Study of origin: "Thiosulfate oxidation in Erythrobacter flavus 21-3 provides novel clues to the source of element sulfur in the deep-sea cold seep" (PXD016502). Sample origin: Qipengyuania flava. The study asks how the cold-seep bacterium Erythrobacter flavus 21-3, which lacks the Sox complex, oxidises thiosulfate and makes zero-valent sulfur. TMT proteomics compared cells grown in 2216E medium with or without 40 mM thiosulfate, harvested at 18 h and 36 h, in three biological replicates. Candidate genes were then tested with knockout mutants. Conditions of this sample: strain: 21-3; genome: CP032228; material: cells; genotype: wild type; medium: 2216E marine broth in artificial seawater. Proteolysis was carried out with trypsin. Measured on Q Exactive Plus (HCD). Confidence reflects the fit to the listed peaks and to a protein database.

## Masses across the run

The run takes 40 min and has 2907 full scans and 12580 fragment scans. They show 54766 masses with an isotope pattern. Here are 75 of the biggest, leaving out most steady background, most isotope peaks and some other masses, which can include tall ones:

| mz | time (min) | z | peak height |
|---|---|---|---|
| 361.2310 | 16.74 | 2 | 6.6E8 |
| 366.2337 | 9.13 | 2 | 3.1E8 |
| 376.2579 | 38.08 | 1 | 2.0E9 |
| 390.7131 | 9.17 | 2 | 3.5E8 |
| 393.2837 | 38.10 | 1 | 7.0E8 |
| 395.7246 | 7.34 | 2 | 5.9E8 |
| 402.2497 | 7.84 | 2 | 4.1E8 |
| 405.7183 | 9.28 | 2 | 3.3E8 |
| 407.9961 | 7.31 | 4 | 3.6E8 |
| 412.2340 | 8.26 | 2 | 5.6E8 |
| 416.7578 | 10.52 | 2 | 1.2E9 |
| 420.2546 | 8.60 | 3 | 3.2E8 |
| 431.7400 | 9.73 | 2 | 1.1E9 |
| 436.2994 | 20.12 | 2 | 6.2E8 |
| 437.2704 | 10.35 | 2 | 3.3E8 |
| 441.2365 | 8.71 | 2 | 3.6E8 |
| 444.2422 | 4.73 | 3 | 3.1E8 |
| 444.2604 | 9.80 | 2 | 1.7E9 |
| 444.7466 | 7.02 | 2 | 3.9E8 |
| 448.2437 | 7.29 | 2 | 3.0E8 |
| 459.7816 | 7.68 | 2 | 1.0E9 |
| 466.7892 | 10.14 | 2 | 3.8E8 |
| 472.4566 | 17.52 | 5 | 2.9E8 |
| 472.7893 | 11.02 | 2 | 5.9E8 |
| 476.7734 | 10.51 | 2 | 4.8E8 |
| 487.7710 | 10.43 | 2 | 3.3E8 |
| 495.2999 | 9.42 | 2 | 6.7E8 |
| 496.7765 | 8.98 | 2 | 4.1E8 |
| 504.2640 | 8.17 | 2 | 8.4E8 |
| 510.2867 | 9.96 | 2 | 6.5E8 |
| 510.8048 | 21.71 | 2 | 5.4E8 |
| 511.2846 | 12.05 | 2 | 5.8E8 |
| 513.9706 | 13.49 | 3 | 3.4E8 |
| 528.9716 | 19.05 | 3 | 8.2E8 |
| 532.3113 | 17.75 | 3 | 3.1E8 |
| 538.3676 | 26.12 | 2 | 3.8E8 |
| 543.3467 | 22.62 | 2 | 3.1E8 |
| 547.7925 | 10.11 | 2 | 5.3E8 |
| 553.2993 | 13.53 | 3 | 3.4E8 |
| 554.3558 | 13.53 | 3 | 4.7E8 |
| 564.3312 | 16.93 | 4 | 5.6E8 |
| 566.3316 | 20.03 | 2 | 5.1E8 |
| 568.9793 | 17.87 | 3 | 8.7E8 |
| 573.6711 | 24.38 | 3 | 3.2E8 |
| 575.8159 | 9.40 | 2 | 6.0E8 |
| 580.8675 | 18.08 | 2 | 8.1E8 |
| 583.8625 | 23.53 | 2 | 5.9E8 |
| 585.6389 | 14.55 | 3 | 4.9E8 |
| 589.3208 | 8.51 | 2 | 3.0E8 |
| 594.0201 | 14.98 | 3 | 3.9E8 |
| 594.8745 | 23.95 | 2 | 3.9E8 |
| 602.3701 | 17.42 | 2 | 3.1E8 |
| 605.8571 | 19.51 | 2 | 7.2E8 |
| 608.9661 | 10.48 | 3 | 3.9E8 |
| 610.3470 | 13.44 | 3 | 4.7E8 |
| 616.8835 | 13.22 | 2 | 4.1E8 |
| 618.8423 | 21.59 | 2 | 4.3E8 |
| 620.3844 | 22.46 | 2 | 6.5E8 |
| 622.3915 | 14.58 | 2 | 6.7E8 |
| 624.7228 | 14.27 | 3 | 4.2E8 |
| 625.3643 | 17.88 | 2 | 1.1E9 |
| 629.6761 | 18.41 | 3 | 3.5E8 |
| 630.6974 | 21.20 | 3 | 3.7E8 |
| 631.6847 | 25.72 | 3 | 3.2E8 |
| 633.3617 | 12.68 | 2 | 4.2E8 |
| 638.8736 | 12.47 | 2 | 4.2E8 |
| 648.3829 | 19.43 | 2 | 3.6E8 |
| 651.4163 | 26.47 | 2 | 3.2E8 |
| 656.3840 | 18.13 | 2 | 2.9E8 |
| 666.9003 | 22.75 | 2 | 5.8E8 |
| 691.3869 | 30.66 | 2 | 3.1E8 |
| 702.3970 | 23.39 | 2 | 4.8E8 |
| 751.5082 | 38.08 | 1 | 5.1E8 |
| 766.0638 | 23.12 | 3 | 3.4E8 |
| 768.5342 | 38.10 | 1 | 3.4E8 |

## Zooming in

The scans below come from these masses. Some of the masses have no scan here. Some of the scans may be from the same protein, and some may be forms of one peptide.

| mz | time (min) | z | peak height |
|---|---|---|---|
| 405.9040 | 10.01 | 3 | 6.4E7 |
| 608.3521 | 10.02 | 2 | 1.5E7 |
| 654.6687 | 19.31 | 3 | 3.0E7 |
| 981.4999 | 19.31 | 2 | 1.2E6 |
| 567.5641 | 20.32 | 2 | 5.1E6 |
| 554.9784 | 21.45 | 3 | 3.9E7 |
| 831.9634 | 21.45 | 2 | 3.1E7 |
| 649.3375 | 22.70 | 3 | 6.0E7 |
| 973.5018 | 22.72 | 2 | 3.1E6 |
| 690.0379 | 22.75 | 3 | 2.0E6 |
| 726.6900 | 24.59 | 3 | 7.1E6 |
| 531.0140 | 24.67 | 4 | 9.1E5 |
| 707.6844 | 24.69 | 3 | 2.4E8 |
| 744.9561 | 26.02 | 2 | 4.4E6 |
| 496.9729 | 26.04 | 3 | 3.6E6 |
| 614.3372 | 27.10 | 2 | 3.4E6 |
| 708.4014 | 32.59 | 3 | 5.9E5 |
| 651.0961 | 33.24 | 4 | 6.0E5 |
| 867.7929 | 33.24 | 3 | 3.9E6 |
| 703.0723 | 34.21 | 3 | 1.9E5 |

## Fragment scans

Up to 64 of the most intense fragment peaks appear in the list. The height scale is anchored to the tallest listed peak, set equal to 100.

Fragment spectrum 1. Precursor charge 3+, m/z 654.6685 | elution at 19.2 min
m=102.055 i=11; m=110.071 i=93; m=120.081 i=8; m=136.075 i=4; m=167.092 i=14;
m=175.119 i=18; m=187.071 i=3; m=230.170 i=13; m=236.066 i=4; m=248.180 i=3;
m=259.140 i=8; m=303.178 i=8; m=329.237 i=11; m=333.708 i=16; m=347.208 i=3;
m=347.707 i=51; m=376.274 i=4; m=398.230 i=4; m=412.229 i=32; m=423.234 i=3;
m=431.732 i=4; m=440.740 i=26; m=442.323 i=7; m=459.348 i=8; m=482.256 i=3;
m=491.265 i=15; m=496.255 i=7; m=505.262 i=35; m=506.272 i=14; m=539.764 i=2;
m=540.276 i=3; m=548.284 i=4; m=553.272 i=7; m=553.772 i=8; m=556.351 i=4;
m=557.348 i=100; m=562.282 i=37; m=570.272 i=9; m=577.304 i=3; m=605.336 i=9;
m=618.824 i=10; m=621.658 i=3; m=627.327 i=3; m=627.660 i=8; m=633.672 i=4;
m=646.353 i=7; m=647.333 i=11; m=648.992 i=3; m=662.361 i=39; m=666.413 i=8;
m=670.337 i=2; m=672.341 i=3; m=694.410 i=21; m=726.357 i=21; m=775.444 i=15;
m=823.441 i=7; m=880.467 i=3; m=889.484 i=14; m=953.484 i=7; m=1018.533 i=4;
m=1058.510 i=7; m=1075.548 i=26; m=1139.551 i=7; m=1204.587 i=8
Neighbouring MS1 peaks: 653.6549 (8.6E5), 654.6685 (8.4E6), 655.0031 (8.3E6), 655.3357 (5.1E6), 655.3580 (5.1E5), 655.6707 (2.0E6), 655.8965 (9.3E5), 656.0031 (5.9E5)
Best candidate: (+229.16)-VIDHEGENLGVM(+15.99)FTR - 0.99
Ions assigned:
ion	m/z
Imm-E	102.055
Imm-H	110.071
Imm-F	120.081
y1	175.119
int. EG	187.071
intact tag	230.170
y2-NH3	259.140
b1	329.237
b4++	347.707
b5++	412.229
y3	423.234
b6-H2O++	431.732
b6++	440.740
b2	442.323
b7-H2O++	496.255
b7++	505.262
y4-CH4SO	506.272
b8-H2O++	553.272
b8-NH3++	553.772
b3	557.348
b8++	562.282
y4	570.272
y5-CH4SO	605.336
b9++	618.824
b10++	647.333
precursor-NH3+++	648.992
y6-CH4SO	662.361
a4	666.413
b4	694.410
y6	726.357
y7-CH4SO	775.444
b5	823.441
b6	880.467
y8-CH4SO	889.484
y8	953.484
y9-CH4SO	1018.533
y10-CH4SO	1075.548
y10	1139.551
y11-CH4SO	1204.587

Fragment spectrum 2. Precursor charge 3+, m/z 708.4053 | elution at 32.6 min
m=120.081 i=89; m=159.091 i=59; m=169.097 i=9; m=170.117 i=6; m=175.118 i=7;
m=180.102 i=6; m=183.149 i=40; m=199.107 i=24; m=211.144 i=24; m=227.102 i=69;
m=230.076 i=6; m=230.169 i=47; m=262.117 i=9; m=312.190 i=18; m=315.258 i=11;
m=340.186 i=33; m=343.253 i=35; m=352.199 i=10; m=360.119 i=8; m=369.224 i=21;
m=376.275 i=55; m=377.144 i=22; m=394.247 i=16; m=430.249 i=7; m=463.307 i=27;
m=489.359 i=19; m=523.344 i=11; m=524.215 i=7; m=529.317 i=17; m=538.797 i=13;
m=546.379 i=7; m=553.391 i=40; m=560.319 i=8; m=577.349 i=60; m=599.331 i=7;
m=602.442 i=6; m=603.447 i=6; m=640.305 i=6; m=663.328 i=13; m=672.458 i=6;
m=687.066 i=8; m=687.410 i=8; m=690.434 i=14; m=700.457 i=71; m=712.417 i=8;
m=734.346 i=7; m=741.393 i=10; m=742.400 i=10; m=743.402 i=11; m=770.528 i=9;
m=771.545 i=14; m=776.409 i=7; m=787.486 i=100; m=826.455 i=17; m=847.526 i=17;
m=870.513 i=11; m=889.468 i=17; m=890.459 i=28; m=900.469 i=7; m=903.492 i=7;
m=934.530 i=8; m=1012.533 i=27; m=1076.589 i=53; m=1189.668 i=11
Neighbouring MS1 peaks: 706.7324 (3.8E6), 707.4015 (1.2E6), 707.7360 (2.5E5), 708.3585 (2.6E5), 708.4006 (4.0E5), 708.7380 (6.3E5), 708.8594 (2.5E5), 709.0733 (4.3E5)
Best candidate: (+229.16)-LPLFFNDLM(+15.99)PLNSK(+229.16) - 0.99
Ions assigned:
ion	m/z
Imm-F	120.081
int. PL-CO	183.149
int. PL	211.144
int. ND	230.076
intact tag	230.169
int. FN	262.117
a1	315.258
b1	343.253
y1	376.275
int. FND	377.144
y5++	394.247
y2	463.307
int. FFND	524.215
b3	553.391
y3-NH3	560.319
y3	577.349
precursor-CH4SO+++	687.066
y4	690.434
b4	700.457
int. PLFFND	734.346
y5	787.486
b5	847.526
y6	934.530
b7	1076.589

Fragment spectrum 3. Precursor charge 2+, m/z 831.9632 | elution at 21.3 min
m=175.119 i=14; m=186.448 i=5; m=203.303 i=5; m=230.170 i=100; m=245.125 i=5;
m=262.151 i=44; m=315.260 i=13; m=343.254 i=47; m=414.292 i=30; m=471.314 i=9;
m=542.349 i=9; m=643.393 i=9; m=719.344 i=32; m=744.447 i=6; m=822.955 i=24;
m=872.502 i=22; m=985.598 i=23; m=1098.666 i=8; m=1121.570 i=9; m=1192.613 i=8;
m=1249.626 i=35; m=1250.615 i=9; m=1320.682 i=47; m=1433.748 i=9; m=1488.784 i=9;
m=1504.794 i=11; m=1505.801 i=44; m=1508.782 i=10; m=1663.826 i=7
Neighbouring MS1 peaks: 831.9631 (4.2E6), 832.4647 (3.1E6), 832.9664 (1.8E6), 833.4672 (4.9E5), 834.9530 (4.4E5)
Best candidate: (+229.16)-LAGATTQLLSSESR - 0.99
Ions assigned:
ion	m/z
y1	175.119
intact tag	230.170
y2-NH3	245.125
y2	262.151
a1	315.260
b1	343.254
b2	414.292
b3	471.314
b4	542.349
b5	643.393
b6	744.447
precursor-H2O++	822.955
b7	872.502
b8	985.598
b9	1098.666
y10	1121.570
y11	1192.613
y12	1249.626
y13	1320.682
b13	1488.784

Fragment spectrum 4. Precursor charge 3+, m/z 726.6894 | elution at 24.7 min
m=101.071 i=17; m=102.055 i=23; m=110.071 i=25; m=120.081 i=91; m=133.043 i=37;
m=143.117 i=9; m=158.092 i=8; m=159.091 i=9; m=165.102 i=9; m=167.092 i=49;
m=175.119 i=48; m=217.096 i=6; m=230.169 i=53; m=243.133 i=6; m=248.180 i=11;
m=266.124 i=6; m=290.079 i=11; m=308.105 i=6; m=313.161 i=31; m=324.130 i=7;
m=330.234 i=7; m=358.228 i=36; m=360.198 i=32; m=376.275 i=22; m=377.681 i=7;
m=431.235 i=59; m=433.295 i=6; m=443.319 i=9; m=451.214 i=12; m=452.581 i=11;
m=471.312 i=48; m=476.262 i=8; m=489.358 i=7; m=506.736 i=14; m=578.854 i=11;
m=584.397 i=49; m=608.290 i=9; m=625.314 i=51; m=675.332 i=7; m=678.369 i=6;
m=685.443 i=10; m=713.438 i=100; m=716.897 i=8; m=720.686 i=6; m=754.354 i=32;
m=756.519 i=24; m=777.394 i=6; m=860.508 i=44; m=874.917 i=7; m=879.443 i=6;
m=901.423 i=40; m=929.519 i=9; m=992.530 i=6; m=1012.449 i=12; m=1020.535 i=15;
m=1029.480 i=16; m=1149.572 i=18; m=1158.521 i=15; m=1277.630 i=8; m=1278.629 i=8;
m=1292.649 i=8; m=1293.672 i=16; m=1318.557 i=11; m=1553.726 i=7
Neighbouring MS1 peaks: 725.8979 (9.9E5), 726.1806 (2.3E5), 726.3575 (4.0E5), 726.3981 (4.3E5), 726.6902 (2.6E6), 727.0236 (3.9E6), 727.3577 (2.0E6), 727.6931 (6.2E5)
Best candidate: (+229.16)-QILEFC(+57.02)EQFEH(+57.02)AGQR - 0.90
Ions assigned:
ion	m/z
Imm-Q	101.071
Imm-E	102.055
Imm-H	110.071
Imm-F	120.081
Imm-C(cam)	133.043
y1-NH3	158.092
y1	175.119
intact tag	230.169
int. LE	243.133
int. H(+57.02)A	266.124
int. C(+57.02)E	290.079
int. FC(+57.02)	308.105
y5++	313.161
int. EH(+57.02)	324.130
a1	330.234
b1	358.228
y3	360.198
y6++	377.681
y4	431.235
a2	443.319
y7++	451.214
b2	471.312
y8-NH3++	506.736
b3	584.397
y5-NH3	608.290
y5	625.314
a4	685.443
b4	713.438
precursor-H2O+++	720.686
y6	754.354
b5	860.508
y7	901.423
y8-NH3	1012.449
b6	1020.535
y8	1029.480
b7	1149.572
y9	1158.521
b8	1277.630
b8 13C	1278.629
y10	1318.557
b10	1553.726

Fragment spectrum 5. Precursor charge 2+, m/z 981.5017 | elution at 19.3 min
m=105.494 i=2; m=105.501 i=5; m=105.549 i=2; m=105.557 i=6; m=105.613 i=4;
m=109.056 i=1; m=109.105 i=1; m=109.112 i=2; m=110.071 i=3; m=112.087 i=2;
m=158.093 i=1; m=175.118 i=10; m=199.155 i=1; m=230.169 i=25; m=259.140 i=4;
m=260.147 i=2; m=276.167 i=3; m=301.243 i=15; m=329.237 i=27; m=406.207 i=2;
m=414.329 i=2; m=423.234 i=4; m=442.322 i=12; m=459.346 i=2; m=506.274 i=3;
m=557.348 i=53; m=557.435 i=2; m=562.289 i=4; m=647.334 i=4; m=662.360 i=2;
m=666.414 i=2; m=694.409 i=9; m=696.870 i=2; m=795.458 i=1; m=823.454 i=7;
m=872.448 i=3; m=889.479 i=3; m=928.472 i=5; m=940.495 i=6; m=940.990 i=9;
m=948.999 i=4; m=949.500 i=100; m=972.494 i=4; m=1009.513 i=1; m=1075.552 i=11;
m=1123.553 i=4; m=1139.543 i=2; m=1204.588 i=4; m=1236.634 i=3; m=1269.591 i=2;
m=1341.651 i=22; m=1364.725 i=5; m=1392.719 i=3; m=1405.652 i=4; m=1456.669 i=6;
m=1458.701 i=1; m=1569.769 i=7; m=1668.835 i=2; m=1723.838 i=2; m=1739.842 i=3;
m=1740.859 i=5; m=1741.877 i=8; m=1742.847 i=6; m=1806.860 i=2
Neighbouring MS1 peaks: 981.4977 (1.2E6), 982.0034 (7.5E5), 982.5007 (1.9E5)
Same neutral mass as scan 1, in a different charge state and at about the same time. Shared peaks include scan 1's b3, b4, b5, b8++, b10++, y1, y3 and y10.
Best candidate: (+229.16)-VIDHEGENLGVM(+15.99)FTR - 0.99
Ions assigned:
ion	m/z
Imm-H	110.071
Imm-R-NH3	112.087
y1-NH3	158.093
y1	175.118
intact tag	230.169
y2-NH3	259.140
y2	276.167
a1	301.243
b1	329.237
y3-NH3	406.207
a2	414.329
y3	423.234
b2	442.322
y4-CH4SO	506.274
b3	557.348
b8++	562.289
b10++	647.334
y6-CH4SO	662.360
a4	666.414
b4	694.409
b11++	696.870
a5	795.458
b5	823.454
precursor-CH4SO++	949.500
precursor-H2O++	972.494
b7	1009.513
y10-CH4SO	1075.552
b8	1123.553
y10	1139.543
y11-CH4SO	1204.588
b9	1236.634
y12-CH4SO	1341.651
b11	1392.719
y12	1405.652
y14-CH4SO	1569.769
b13-H2O	1668.835

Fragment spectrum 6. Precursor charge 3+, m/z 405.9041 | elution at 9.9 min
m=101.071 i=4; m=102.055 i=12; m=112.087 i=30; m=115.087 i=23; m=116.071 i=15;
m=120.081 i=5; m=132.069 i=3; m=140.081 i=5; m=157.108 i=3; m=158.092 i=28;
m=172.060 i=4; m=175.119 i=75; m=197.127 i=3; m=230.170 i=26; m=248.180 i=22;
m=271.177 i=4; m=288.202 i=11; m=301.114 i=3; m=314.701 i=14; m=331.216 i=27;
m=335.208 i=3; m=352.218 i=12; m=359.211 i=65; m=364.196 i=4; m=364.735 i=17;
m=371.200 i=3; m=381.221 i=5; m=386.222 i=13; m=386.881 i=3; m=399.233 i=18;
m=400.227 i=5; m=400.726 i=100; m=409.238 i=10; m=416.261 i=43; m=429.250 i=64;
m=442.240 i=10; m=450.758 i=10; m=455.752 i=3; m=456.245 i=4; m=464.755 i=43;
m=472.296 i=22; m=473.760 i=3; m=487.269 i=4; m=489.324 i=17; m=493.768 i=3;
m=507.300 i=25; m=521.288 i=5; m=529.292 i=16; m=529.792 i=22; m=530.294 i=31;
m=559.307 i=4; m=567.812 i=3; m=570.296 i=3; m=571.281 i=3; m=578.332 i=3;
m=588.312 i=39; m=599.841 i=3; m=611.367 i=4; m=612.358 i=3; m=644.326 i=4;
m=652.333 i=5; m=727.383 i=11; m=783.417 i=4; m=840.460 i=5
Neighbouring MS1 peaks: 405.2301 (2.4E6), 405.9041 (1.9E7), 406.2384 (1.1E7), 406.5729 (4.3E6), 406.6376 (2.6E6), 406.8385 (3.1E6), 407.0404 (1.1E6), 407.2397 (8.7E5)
Best candidate: (+229.16)-ELRGDQLR - 0.99
Ions assigned:
ion	m/z
Imm-Q	101.071
Imm-E	102.055
Imm-R-NH3	112.087
y1-H2O	157.108
y1-NH3	158.092
y1	175.119
intact tag	230.170
y2-NH3	271.177
y2	288.202
int. GDQ	301.114
b3++	314.701
a1	331.216
b1	359.211
y6-NH3++	364.196
y3-NH3	399.233
precursor-NH3+++	400.227
b5++	400.726
y3	416.261
y7++	429.250
int. LRGD	442.240
b6-H2O++	455.752
b6-NH3++	456.245
b6++	464.755
b2	472.296
y5-H2O	570.296
y5-NH3	571.281
y5	588.312
b3-NH3	611.367
y6-NH3	727.383
b5-NH3	783.417
y7-NH3	840.460

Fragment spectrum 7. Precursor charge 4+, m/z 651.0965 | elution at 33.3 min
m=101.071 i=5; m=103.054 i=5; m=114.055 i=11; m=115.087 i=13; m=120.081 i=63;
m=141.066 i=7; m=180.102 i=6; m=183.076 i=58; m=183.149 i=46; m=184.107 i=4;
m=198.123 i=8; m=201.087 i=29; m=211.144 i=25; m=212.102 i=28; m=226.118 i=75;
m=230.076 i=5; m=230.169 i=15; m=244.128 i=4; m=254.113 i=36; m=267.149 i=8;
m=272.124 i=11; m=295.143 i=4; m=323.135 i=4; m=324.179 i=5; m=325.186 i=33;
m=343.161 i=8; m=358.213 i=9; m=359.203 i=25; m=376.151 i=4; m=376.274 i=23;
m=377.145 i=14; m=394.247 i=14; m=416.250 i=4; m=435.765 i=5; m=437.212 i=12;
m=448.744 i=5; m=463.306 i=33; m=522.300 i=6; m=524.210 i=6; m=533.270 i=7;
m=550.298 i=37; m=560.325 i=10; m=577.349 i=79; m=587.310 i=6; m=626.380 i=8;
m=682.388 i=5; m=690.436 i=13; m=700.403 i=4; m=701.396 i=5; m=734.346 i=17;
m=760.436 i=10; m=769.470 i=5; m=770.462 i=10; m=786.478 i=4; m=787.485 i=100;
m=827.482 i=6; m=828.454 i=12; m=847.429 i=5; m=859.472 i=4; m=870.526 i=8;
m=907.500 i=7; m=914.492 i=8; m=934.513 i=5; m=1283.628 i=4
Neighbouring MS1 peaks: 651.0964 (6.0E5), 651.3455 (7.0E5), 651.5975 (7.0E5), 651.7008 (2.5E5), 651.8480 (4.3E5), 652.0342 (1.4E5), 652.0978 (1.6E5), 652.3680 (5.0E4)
Against scan 2, this peptide measures about 478.16 Da heavier. Shared peaks include scan 2's y1, y2, y3, y4, y5, y5++ and y6.
Best candidate: (+42.01)-ASAPQPNLPLFFNDLM(+15.99)PLNSK(+229.16) - 0.90
Ions assigned:
ion	m/z
Imm-Q	101.071
b1	114.055
Imm-F	120.081
b2-H2O	183.076
int. LP-CO	183.149
int. PN-CO	184.107
int. PQ-CO	198.123
b2	201.087
int. LP	211.144
int. PN	212.102
int. PQ	226.118
int. ND	230.076
intact tag	230.169
a3	244.128
b3-H2O	254.113
int. FF-CO	267.149
b3	272.124
int. FF	295.143
int. PNL	325.186
int. NDL	343.161
int. PLF	358.213
int. DLM(+15.99)	376.151
y1	376.274
int. FND	377.145
y5++	394.247
int. PQPN	437.212
y2	463.306
int. FFND	524.210
int. PQPNL	550.298
y3-NH3	560.325
y3	577.349
int. PNLPLF	682.388
y4	690.436
int. PLFFND	734.346
y5-H2O	769.470
y5-NH3	770.462
y5	787.485
y6-CH4SO	870.526
y6	934.513
Another precursor seems to contribute: (+229.16)-WPISNSPLGALLDPSR [z=3] - y3 359.203, y5 587.310, b3 626.380, y8 828.454, b6 914.492

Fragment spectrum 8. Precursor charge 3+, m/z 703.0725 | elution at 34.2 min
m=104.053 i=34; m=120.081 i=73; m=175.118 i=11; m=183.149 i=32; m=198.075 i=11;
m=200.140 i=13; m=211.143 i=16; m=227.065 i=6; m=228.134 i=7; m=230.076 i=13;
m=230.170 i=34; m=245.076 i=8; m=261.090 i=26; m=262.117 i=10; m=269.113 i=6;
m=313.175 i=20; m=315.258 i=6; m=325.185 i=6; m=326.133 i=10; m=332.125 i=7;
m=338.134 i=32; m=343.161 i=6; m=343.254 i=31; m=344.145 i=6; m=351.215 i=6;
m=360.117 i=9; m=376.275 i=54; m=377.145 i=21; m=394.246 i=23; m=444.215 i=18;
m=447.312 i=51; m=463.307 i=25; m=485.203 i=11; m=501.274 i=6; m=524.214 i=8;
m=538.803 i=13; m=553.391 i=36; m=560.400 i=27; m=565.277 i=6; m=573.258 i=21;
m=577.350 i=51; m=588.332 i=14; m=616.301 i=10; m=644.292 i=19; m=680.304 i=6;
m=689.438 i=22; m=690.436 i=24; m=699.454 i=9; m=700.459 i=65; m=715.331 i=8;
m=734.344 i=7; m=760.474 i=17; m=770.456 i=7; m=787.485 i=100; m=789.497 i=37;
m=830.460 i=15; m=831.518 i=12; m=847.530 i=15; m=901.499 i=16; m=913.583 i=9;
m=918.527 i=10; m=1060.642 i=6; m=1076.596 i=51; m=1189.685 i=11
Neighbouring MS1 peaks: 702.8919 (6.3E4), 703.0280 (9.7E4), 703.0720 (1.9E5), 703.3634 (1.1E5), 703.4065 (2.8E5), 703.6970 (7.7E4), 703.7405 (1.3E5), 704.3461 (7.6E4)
Against scan 2, the neutral mass is about 16.00 Da lighter. The peaks in common include scan 2's b5, b7, y1, y2, y3, y4, y5 and y5++. Moved by the same mass: scan 2's y6 to 918.527.
Best candidate: (+229.16)-LPLFFNDLMPLNSK(+229.16) - 0.99
Ions assigned:
ion	m/z
Imm-M	104.053
Imm-F	120.081
int. PL-CO	183.149
int. LN-CO	200.140
int. PL	211.143
int. LN	228.134
int. ND	230.076
intact tag	230.170
int. FN	262.117
a1	315.258
int. PLN	325.185
int. NDL	343.161
b1	343.254
y1	376.275
int. FND	377.145
y5++	394.246
y2	463.307
int. FFND	524.214
b3	553.391
y3	577.350
y4	690.436
b4	700.459
y5-NH3	770.456
y5	787.485
b5	847.530
y6-NH3	901.499
y6	918.527
b7	1076.596
b8	1189.685

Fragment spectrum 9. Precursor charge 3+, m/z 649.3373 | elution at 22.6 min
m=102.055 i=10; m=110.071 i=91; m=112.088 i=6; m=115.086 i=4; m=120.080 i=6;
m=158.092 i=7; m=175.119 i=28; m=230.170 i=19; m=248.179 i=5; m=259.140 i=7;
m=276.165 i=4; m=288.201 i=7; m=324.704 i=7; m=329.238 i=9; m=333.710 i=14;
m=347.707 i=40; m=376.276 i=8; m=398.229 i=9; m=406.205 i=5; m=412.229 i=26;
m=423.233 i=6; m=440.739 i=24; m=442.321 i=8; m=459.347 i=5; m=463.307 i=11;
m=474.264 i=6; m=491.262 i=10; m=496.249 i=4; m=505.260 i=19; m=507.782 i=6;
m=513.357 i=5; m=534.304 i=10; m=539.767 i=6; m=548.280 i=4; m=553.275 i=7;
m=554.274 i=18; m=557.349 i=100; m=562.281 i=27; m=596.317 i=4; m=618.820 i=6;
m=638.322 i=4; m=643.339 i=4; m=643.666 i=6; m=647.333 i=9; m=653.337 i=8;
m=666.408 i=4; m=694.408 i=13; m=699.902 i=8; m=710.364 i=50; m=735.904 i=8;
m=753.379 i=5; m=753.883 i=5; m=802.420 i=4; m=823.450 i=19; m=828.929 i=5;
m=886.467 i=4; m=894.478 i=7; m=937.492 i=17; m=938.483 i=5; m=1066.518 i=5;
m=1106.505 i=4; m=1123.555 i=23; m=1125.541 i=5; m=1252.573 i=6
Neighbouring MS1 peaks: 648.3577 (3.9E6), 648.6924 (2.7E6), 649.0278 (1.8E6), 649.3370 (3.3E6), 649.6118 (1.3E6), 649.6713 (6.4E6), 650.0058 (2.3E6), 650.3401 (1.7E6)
Relative to scan 1, this peptide measures about 15.99 Da lighter. Recurring here: that scan's b5++, b6++, b7++, b8++, b9++, b10++, y1 and y3. Shifted by that mass: scan 1's y4 to 554.274, y6 to 710.364, y8 to 937.492.
Best candidate: (+229.16)-VIDHEGENLGVMFTR - 0.99
Ions assigned:
ion	m/z
Imm-E	102.055
Imm-H	110.071
Imm-R-NH3	112.088
Imm-F	120.080
y1-NH3	158.092
y1	175.119
intact tag	230.170
y2-NH3	259.140
y2	276.165
b1	329.238
b4++	347.707
y3-NH3	406.205
b5++	412.229
y3	423.233
b6++	440.739
b2	442.321
b7++	505.260
b8-H2O++	553.275
y4	554.274
b3	557.349
b8++	562.281
b9++	618.820
precursor-H2O+++	643.339
precursor-NH3+++	643.666
b10++	647.333
y5	653.337
a4	666.408
b4	694.408
y6	710.364
b12-H2O++	753.379
b12-H2O++ 13C	753.883
b5	823.450
y8	937.492
b8	1123.555

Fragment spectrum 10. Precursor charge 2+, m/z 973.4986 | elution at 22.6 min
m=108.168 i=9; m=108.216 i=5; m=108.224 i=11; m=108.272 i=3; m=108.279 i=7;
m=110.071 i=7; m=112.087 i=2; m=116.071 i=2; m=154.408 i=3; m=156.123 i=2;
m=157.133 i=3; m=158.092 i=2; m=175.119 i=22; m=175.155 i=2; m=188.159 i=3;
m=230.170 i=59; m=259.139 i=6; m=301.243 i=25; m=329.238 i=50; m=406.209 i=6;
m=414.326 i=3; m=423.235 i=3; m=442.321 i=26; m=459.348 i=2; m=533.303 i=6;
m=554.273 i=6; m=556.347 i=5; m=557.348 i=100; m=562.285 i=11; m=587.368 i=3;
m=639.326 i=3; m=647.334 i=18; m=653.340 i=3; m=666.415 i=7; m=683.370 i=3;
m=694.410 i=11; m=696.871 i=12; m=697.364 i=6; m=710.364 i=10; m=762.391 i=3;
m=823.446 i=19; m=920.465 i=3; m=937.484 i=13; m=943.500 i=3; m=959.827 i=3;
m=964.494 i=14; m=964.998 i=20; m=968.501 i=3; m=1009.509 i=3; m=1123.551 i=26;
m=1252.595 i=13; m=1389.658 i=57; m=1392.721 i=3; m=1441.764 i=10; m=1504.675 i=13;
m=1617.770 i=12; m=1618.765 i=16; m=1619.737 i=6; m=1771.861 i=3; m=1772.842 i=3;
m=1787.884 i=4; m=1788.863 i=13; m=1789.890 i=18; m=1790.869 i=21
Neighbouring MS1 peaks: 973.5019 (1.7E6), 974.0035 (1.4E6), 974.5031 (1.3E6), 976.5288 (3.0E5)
The same neutral mass as scan 9, at another charge and at about the same time. Recurring here: that scan's b8++, b10++, y1, y3, y4, y5, y6 and y8.
Best candidate: (+229.16)-VIDHEGENLGVMFTR - 0.99
Ions assigned:
ion	m/z
Imm-H	110.071
Imm-R-NH3	112.087
y1-NH3	158.092
y1	175.119
intact tag	230.170
y2-NH3	259.139
a1	301.243
b1	329.238
y3-NH3	406.209
a2	414.326
y3	423.235
b2	442.321
y4	554.273
b3	557.348
b8++	562.285
b10++	647.334
y5	653.340
a4	666.415
b4	694.410
b11++	696.871
y6	710.364
b12++	762.391
b5	823.446
y8-NH3	920.465
y8	937.484
precursor-H2O++	964.494
precursor-NH3++	964.998
b7	1009.509
b8	1123.551
y11	1252.595
y12	1389.658
b11	1392.721
y13	1504.675
y14	1617.770
y14 13C	1618.765
b14	1771.861

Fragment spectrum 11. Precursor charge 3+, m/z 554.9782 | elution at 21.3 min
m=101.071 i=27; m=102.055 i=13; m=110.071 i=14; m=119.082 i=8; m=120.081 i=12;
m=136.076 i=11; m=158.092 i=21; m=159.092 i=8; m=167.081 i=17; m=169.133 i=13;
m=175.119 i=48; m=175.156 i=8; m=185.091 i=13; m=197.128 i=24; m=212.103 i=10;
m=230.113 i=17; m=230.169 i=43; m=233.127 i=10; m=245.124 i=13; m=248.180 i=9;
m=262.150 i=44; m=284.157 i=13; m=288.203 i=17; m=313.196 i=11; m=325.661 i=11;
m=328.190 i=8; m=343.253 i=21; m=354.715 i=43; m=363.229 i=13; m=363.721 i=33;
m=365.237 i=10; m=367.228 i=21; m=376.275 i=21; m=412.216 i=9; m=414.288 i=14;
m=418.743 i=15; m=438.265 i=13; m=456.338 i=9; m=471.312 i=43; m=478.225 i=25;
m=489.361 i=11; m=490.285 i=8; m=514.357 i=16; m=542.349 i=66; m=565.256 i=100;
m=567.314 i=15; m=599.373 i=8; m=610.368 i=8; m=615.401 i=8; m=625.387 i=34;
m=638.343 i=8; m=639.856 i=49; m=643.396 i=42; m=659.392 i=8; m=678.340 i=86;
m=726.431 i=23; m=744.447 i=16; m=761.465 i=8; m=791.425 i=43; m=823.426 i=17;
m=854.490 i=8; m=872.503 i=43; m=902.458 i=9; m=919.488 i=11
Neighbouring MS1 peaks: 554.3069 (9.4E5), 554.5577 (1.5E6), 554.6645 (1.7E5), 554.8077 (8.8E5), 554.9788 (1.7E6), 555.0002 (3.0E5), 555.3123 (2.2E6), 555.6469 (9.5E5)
Same neutral mass as scan 3, in a different charge state and at about the same time. Recurring here: scan 3's b2, b3, b4, b5, b6, b7, y1 and y2.
Best candidate: (+229.16)-LAGATTQLLSSESR - 0.99
Ions assigned:
ion	m/z
Imm-Q	101.071
Imm-E	102.055
y1-NH3	158.092
y1	175.119
int. TQ-H2O	212.103
int. TQ	230.113
intact tag	230.169
y2-NH3	245.124
y2	262.150
b1	343.253
b2	414.288
b3	471.312
y4	478.225
a4	514.357
b4	542.349
y5	565.256
a5	615.401
b5-H2O	625.387
b5	643.396
y6	678.340
b6-H2O	726.431
b6	744.447
y7	791.425
b7-H2O	854.490
b7	872.503
y8-NH3	902.458
y8	919.488

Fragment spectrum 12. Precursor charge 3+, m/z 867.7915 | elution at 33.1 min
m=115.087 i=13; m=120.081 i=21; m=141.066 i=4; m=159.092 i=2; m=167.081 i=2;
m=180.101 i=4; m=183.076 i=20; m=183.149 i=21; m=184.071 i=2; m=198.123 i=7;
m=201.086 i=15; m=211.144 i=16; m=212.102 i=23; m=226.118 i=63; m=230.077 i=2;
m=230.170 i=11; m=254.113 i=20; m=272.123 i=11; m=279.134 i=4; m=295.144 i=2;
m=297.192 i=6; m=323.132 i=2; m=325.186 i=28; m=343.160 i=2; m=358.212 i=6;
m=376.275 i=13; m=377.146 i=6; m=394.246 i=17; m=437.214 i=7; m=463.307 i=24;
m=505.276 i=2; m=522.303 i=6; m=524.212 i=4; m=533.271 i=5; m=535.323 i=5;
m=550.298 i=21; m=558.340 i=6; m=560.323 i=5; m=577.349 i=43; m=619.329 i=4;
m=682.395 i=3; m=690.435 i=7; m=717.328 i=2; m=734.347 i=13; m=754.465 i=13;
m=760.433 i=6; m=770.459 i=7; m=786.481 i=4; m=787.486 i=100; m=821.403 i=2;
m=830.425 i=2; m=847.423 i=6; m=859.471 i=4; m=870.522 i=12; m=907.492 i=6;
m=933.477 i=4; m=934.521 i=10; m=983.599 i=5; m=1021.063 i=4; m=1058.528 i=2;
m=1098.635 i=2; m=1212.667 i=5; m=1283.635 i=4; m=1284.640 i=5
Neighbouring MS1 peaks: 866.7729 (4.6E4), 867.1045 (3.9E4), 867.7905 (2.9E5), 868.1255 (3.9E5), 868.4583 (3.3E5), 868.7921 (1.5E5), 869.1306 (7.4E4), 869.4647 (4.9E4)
Same neutral mass as scan 7, at another charge and at about the same time. The peaks in common include scan 7's b3, y1, y2, y3, y4, y5, y5++ and y6.
Best candidate: (+42.01)-ASAPQPNLPLFFNDLM(+15.99)PLNSK(+229.16) - 0.90
Ions assigned:
ion	m/z
Imm-F	120.081
b2-H2O	183.076
int. LP-CO	183.149
int. PQ-CO	198.123
b2	201.086
int. LP	211.144
int. PN	212.102
int. PQ	226.118
int. ND	230.077
intact tag	230.170
b3-H2O	254.113
b3	272.123
int. FF	295.144
int. PNL	325.186
int. NDL	343.160
int. PLF	358.212
y1	376.275
int. FND	377.146
y5++	394.246
int. PQPN	437.214
y2	463.307
int. PLFF	505.276
int. FFND	524.212
int. PNLPL	535.323
int. PQPNL	550.298
y3-NH3	560.323
y3	577.349
int. PNLPLF	682.395
y4	690.435
int. PLFFND	734.347
y5-NH3	770.459
y5	787.486
y6-CH4SO	870.522
y6	934.521
y8-CH4SO	1098.635

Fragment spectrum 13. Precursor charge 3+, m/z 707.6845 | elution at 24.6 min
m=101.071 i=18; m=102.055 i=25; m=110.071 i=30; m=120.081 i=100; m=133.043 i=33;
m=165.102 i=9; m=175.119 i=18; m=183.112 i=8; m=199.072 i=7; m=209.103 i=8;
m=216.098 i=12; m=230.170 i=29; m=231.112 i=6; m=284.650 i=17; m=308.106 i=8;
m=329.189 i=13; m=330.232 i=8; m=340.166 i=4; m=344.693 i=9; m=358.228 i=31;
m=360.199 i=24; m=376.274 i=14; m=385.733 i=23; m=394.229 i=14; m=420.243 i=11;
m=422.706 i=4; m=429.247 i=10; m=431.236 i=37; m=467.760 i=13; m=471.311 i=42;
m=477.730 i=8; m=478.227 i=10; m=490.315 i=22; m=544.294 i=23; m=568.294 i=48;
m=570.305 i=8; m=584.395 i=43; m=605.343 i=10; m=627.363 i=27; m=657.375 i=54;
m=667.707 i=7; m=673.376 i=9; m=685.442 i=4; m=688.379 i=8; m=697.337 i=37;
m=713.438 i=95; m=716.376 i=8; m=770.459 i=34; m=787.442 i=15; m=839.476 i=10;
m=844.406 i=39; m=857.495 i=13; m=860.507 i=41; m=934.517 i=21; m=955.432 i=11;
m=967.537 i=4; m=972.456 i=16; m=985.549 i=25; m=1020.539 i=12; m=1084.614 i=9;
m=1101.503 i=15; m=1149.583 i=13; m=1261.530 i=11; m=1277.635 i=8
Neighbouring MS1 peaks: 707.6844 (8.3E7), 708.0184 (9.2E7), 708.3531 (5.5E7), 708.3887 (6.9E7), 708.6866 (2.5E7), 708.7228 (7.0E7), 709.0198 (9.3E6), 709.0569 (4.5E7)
Relative to scan 4, the neutral mass is about 57.01 Da lighter. Shared peaks include scan 4's b4, b5, b6, b7, b8, y1, y3 and y4. Moved by the same mass, divided by the ion's charge: that scan's y5 to 568.294, y5++ to 284.650, y6 to 697.337, y7 to 844.406, y7++ to 422.706.
Best candidate: (+229.16)-QILEFC(+57.02)EQFEHAGQR - 0.99
Ions assigned:
ion	m/z
Imm-Q	101.071
Imm-E	102.055
Imm-H	110.071
Imm-F	120.081
Imm-C(cam)	133.043
y1	175.119
int. HA	209.103
intact tag	230.170
y5++	284.650
int. FC(+57.02)	308.106
a1	330.232
y6-H2O++	340.166
b1	358.228
y3	360.199
y7++	422.706
y4	431.236
b2	471.311
y8-H2O++	477.730
y8-NH3++	478.227
y5	568.294
b3	584.395
a4	685.442
y6	697.337
b4	713.438
y7	844.406
b5	860.507
y8-NH3	955.432
y8	972.456
b6	1020.539
y9	1101.503
b7	1149.583
y10	1261.530
b8	1277.635

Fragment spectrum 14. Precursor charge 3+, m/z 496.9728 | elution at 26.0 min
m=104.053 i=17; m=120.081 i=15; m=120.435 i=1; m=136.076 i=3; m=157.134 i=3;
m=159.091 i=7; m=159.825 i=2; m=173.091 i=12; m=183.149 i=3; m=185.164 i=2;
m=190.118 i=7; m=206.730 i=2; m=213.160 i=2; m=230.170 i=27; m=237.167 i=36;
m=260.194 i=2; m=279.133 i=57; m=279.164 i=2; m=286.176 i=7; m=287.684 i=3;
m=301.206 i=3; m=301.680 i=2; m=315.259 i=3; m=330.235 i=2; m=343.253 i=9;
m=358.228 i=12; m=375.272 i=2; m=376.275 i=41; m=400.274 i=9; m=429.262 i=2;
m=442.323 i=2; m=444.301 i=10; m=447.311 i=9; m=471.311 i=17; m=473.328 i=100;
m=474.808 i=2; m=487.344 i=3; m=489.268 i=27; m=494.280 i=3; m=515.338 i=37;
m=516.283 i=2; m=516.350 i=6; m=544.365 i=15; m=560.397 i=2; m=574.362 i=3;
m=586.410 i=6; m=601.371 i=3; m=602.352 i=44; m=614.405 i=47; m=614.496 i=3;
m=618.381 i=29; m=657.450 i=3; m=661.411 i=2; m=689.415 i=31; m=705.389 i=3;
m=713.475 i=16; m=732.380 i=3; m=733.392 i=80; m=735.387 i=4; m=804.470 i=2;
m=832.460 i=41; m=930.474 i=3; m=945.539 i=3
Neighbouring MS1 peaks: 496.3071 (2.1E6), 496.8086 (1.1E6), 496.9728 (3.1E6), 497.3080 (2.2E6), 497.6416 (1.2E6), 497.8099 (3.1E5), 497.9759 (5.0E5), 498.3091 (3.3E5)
Best candidate: (+229.16)-QMIMVLAPK(+229.16) - 0.99
Ions assigned:
ion	m/z
Imm-M	104.053
int. VL-CO	185.164
int. VL	213.160
intact tag	230.170
y2++	237.167
a1	330.235
b1	358.228
y1	376.275
y2	473.328
b2	489.268
y3	544.365
a3	574.362
b3	602.352
y4	657.450
b4	733.392
a5	804.470
b5	832.460
b6	945.539

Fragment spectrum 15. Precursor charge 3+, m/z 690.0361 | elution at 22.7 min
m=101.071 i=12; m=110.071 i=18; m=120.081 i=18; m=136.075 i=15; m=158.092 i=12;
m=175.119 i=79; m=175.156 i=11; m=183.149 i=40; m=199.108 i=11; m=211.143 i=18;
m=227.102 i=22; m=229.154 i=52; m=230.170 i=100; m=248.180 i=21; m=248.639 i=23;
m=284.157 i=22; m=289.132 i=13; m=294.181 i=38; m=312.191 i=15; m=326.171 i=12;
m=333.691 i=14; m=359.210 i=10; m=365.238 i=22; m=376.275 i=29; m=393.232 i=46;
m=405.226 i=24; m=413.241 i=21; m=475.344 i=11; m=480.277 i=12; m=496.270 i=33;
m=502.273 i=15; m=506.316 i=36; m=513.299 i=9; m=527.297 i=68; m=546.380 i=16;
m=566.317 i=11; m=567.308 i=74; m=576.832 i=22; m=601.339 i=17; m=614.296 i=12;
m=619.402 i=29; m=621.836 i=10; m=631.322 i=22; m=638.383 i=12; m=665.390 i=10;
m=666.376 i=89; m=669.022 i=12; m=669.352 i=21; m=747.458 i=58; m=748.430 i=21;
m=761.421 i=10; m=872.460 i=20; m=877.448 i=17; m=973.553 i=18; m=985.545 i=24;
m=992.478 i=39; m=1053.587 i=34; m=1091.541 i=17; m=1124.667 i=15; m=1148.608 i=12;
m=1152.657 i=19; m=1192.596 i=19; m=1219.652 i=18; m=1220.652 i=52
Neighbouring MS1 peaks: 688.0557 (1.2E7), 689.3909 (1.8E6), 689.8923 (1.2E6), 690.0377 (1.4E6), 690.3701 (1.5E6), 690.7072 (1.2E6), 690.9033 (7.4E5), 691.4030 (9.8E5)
Best candidate: (+229.16)-Q(+0.98)HAVPLTVDEFVQAQR - 0.99
Ions assigned:
ion	m/z
Imm-Q	101.071
Imm-H	110.071
Imm-F	120.081
y1-NH3	158.092
y1	175.119
intact tag	230.170
b2++	248.639
b3++	284.157
int. PLT-H2O	294.181
int. PLT	312.191
b4++	333.691
b1	359.210
int. HAVP	405.226
b7-H2O++	480.277
b2	496.270
y4	502.273
b3	567.308
y5	601.339
a4	638.383
b4	666.376
y7	877.448
y8	992.478
y9	1091.541
y10	1192.596

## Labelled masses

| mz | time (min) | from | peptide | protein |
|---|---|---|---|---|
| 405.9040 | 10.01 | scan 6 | (+229.16)-ELRGDQLR | Multidrug transporter (A0A3T1CJI1) |
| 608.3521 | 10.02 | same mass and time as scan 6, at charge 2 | (+229.16)-ELRGDQLR | Multidrug transporter (A0A3T1CJI1) |
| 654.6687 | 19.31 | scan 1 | (+229.16)-VIDHEGENLGVM(+15.99)FTR | infC |
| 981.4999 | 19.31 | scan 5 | (+229.16)-VIDHEGENLGVM(+15.99)FTR | infC |
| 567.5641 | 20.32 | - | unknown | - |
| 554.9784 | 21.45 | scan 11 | (+229.16)-LAGATTQLLSSESR | Glutamate dehydrogenase (A0A5P6N955) |
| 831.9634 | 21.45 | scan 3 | (+229.16)-LAGATTQLLSSESR | Glutamate dehydrogenase (A0A5P6N955) |
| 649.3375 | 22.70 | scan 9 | (+229.16)-VIDHEGENLGVMFTR | infC |
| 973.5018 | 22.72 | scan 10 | (+229.16)-VIDHEGENLGVMFTR | infC |
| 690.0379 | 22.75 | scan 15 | (+229.16)-Q(+0.98)HAVPLTVDEFVQAQR | Multidrug transporter (A0A3T1CJI1) |
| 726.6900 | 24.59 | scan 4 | (+229.16)-QILEFC(+57.02)EQFEH(+57.02)AGQR | Multidrug transporter (A0A3T1CJI1) |
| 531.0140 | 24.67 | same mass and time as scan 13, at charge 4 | (+229.16)-QILEFC(+57.02)EQFEHAGQR | Multidrug transporter (A0A3T1CJI1) |
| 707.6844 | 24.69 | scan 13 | (+229.16)-QILEFC(+57.02)EQFEHAGQR | Multidrug transporter (A0A3T1CJI1) |
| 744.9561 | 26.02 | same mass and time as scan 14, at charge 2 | (+229.16)-QMIMVLAPK(+229.16) | infC |
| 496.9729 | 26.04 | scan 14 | (+229.16)-QMIMVLAPK(+229.16) | infC |
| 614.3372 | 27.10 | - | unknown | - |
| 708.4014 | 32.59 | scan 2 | (+229.16)-LPLFFNDLM(+15.99)PLNSK(+229.16) | Multidrug transporter (A0A3T1CJI1) |
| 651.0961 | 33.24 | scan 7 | (+42.01)-ASAPQPNLPLFFNDLM(+15.99)PLNSK(+229.16) | Multidrug transporter (A0A3T1CJI1) |
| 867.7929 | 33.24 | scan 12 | (+42.01)-ASAPQPNLPLFFNDLM(+15.99)PLNSK(+229.16) | Multidrug transporter (A0A3T1CJI1) |
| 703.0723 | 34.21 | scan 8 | (+229.16)-LPLFFNDLMPLNSK(+229.16) | Multidrug transporter (A0A3T1CJI1) |

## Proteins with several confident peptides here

- Scans 1, 5, 9, 10 and 14: 2 peptides of Translation initiation factor IF-3 (infC, A0A222EXF0, Qipengyuania flava). These scans cover residues 22-36 and 164-172 of its 172 residues.
- Scans 2, 4, 6, 7, 8, 12, 13 and 15: 5 peptides of Multidrug transporter (D0Y83_12385, A0A3T1CJI1, Qipengyuania flava). These scans cover residues 2-22, 41-56, 149-163 and 208-215 of its 262 residues.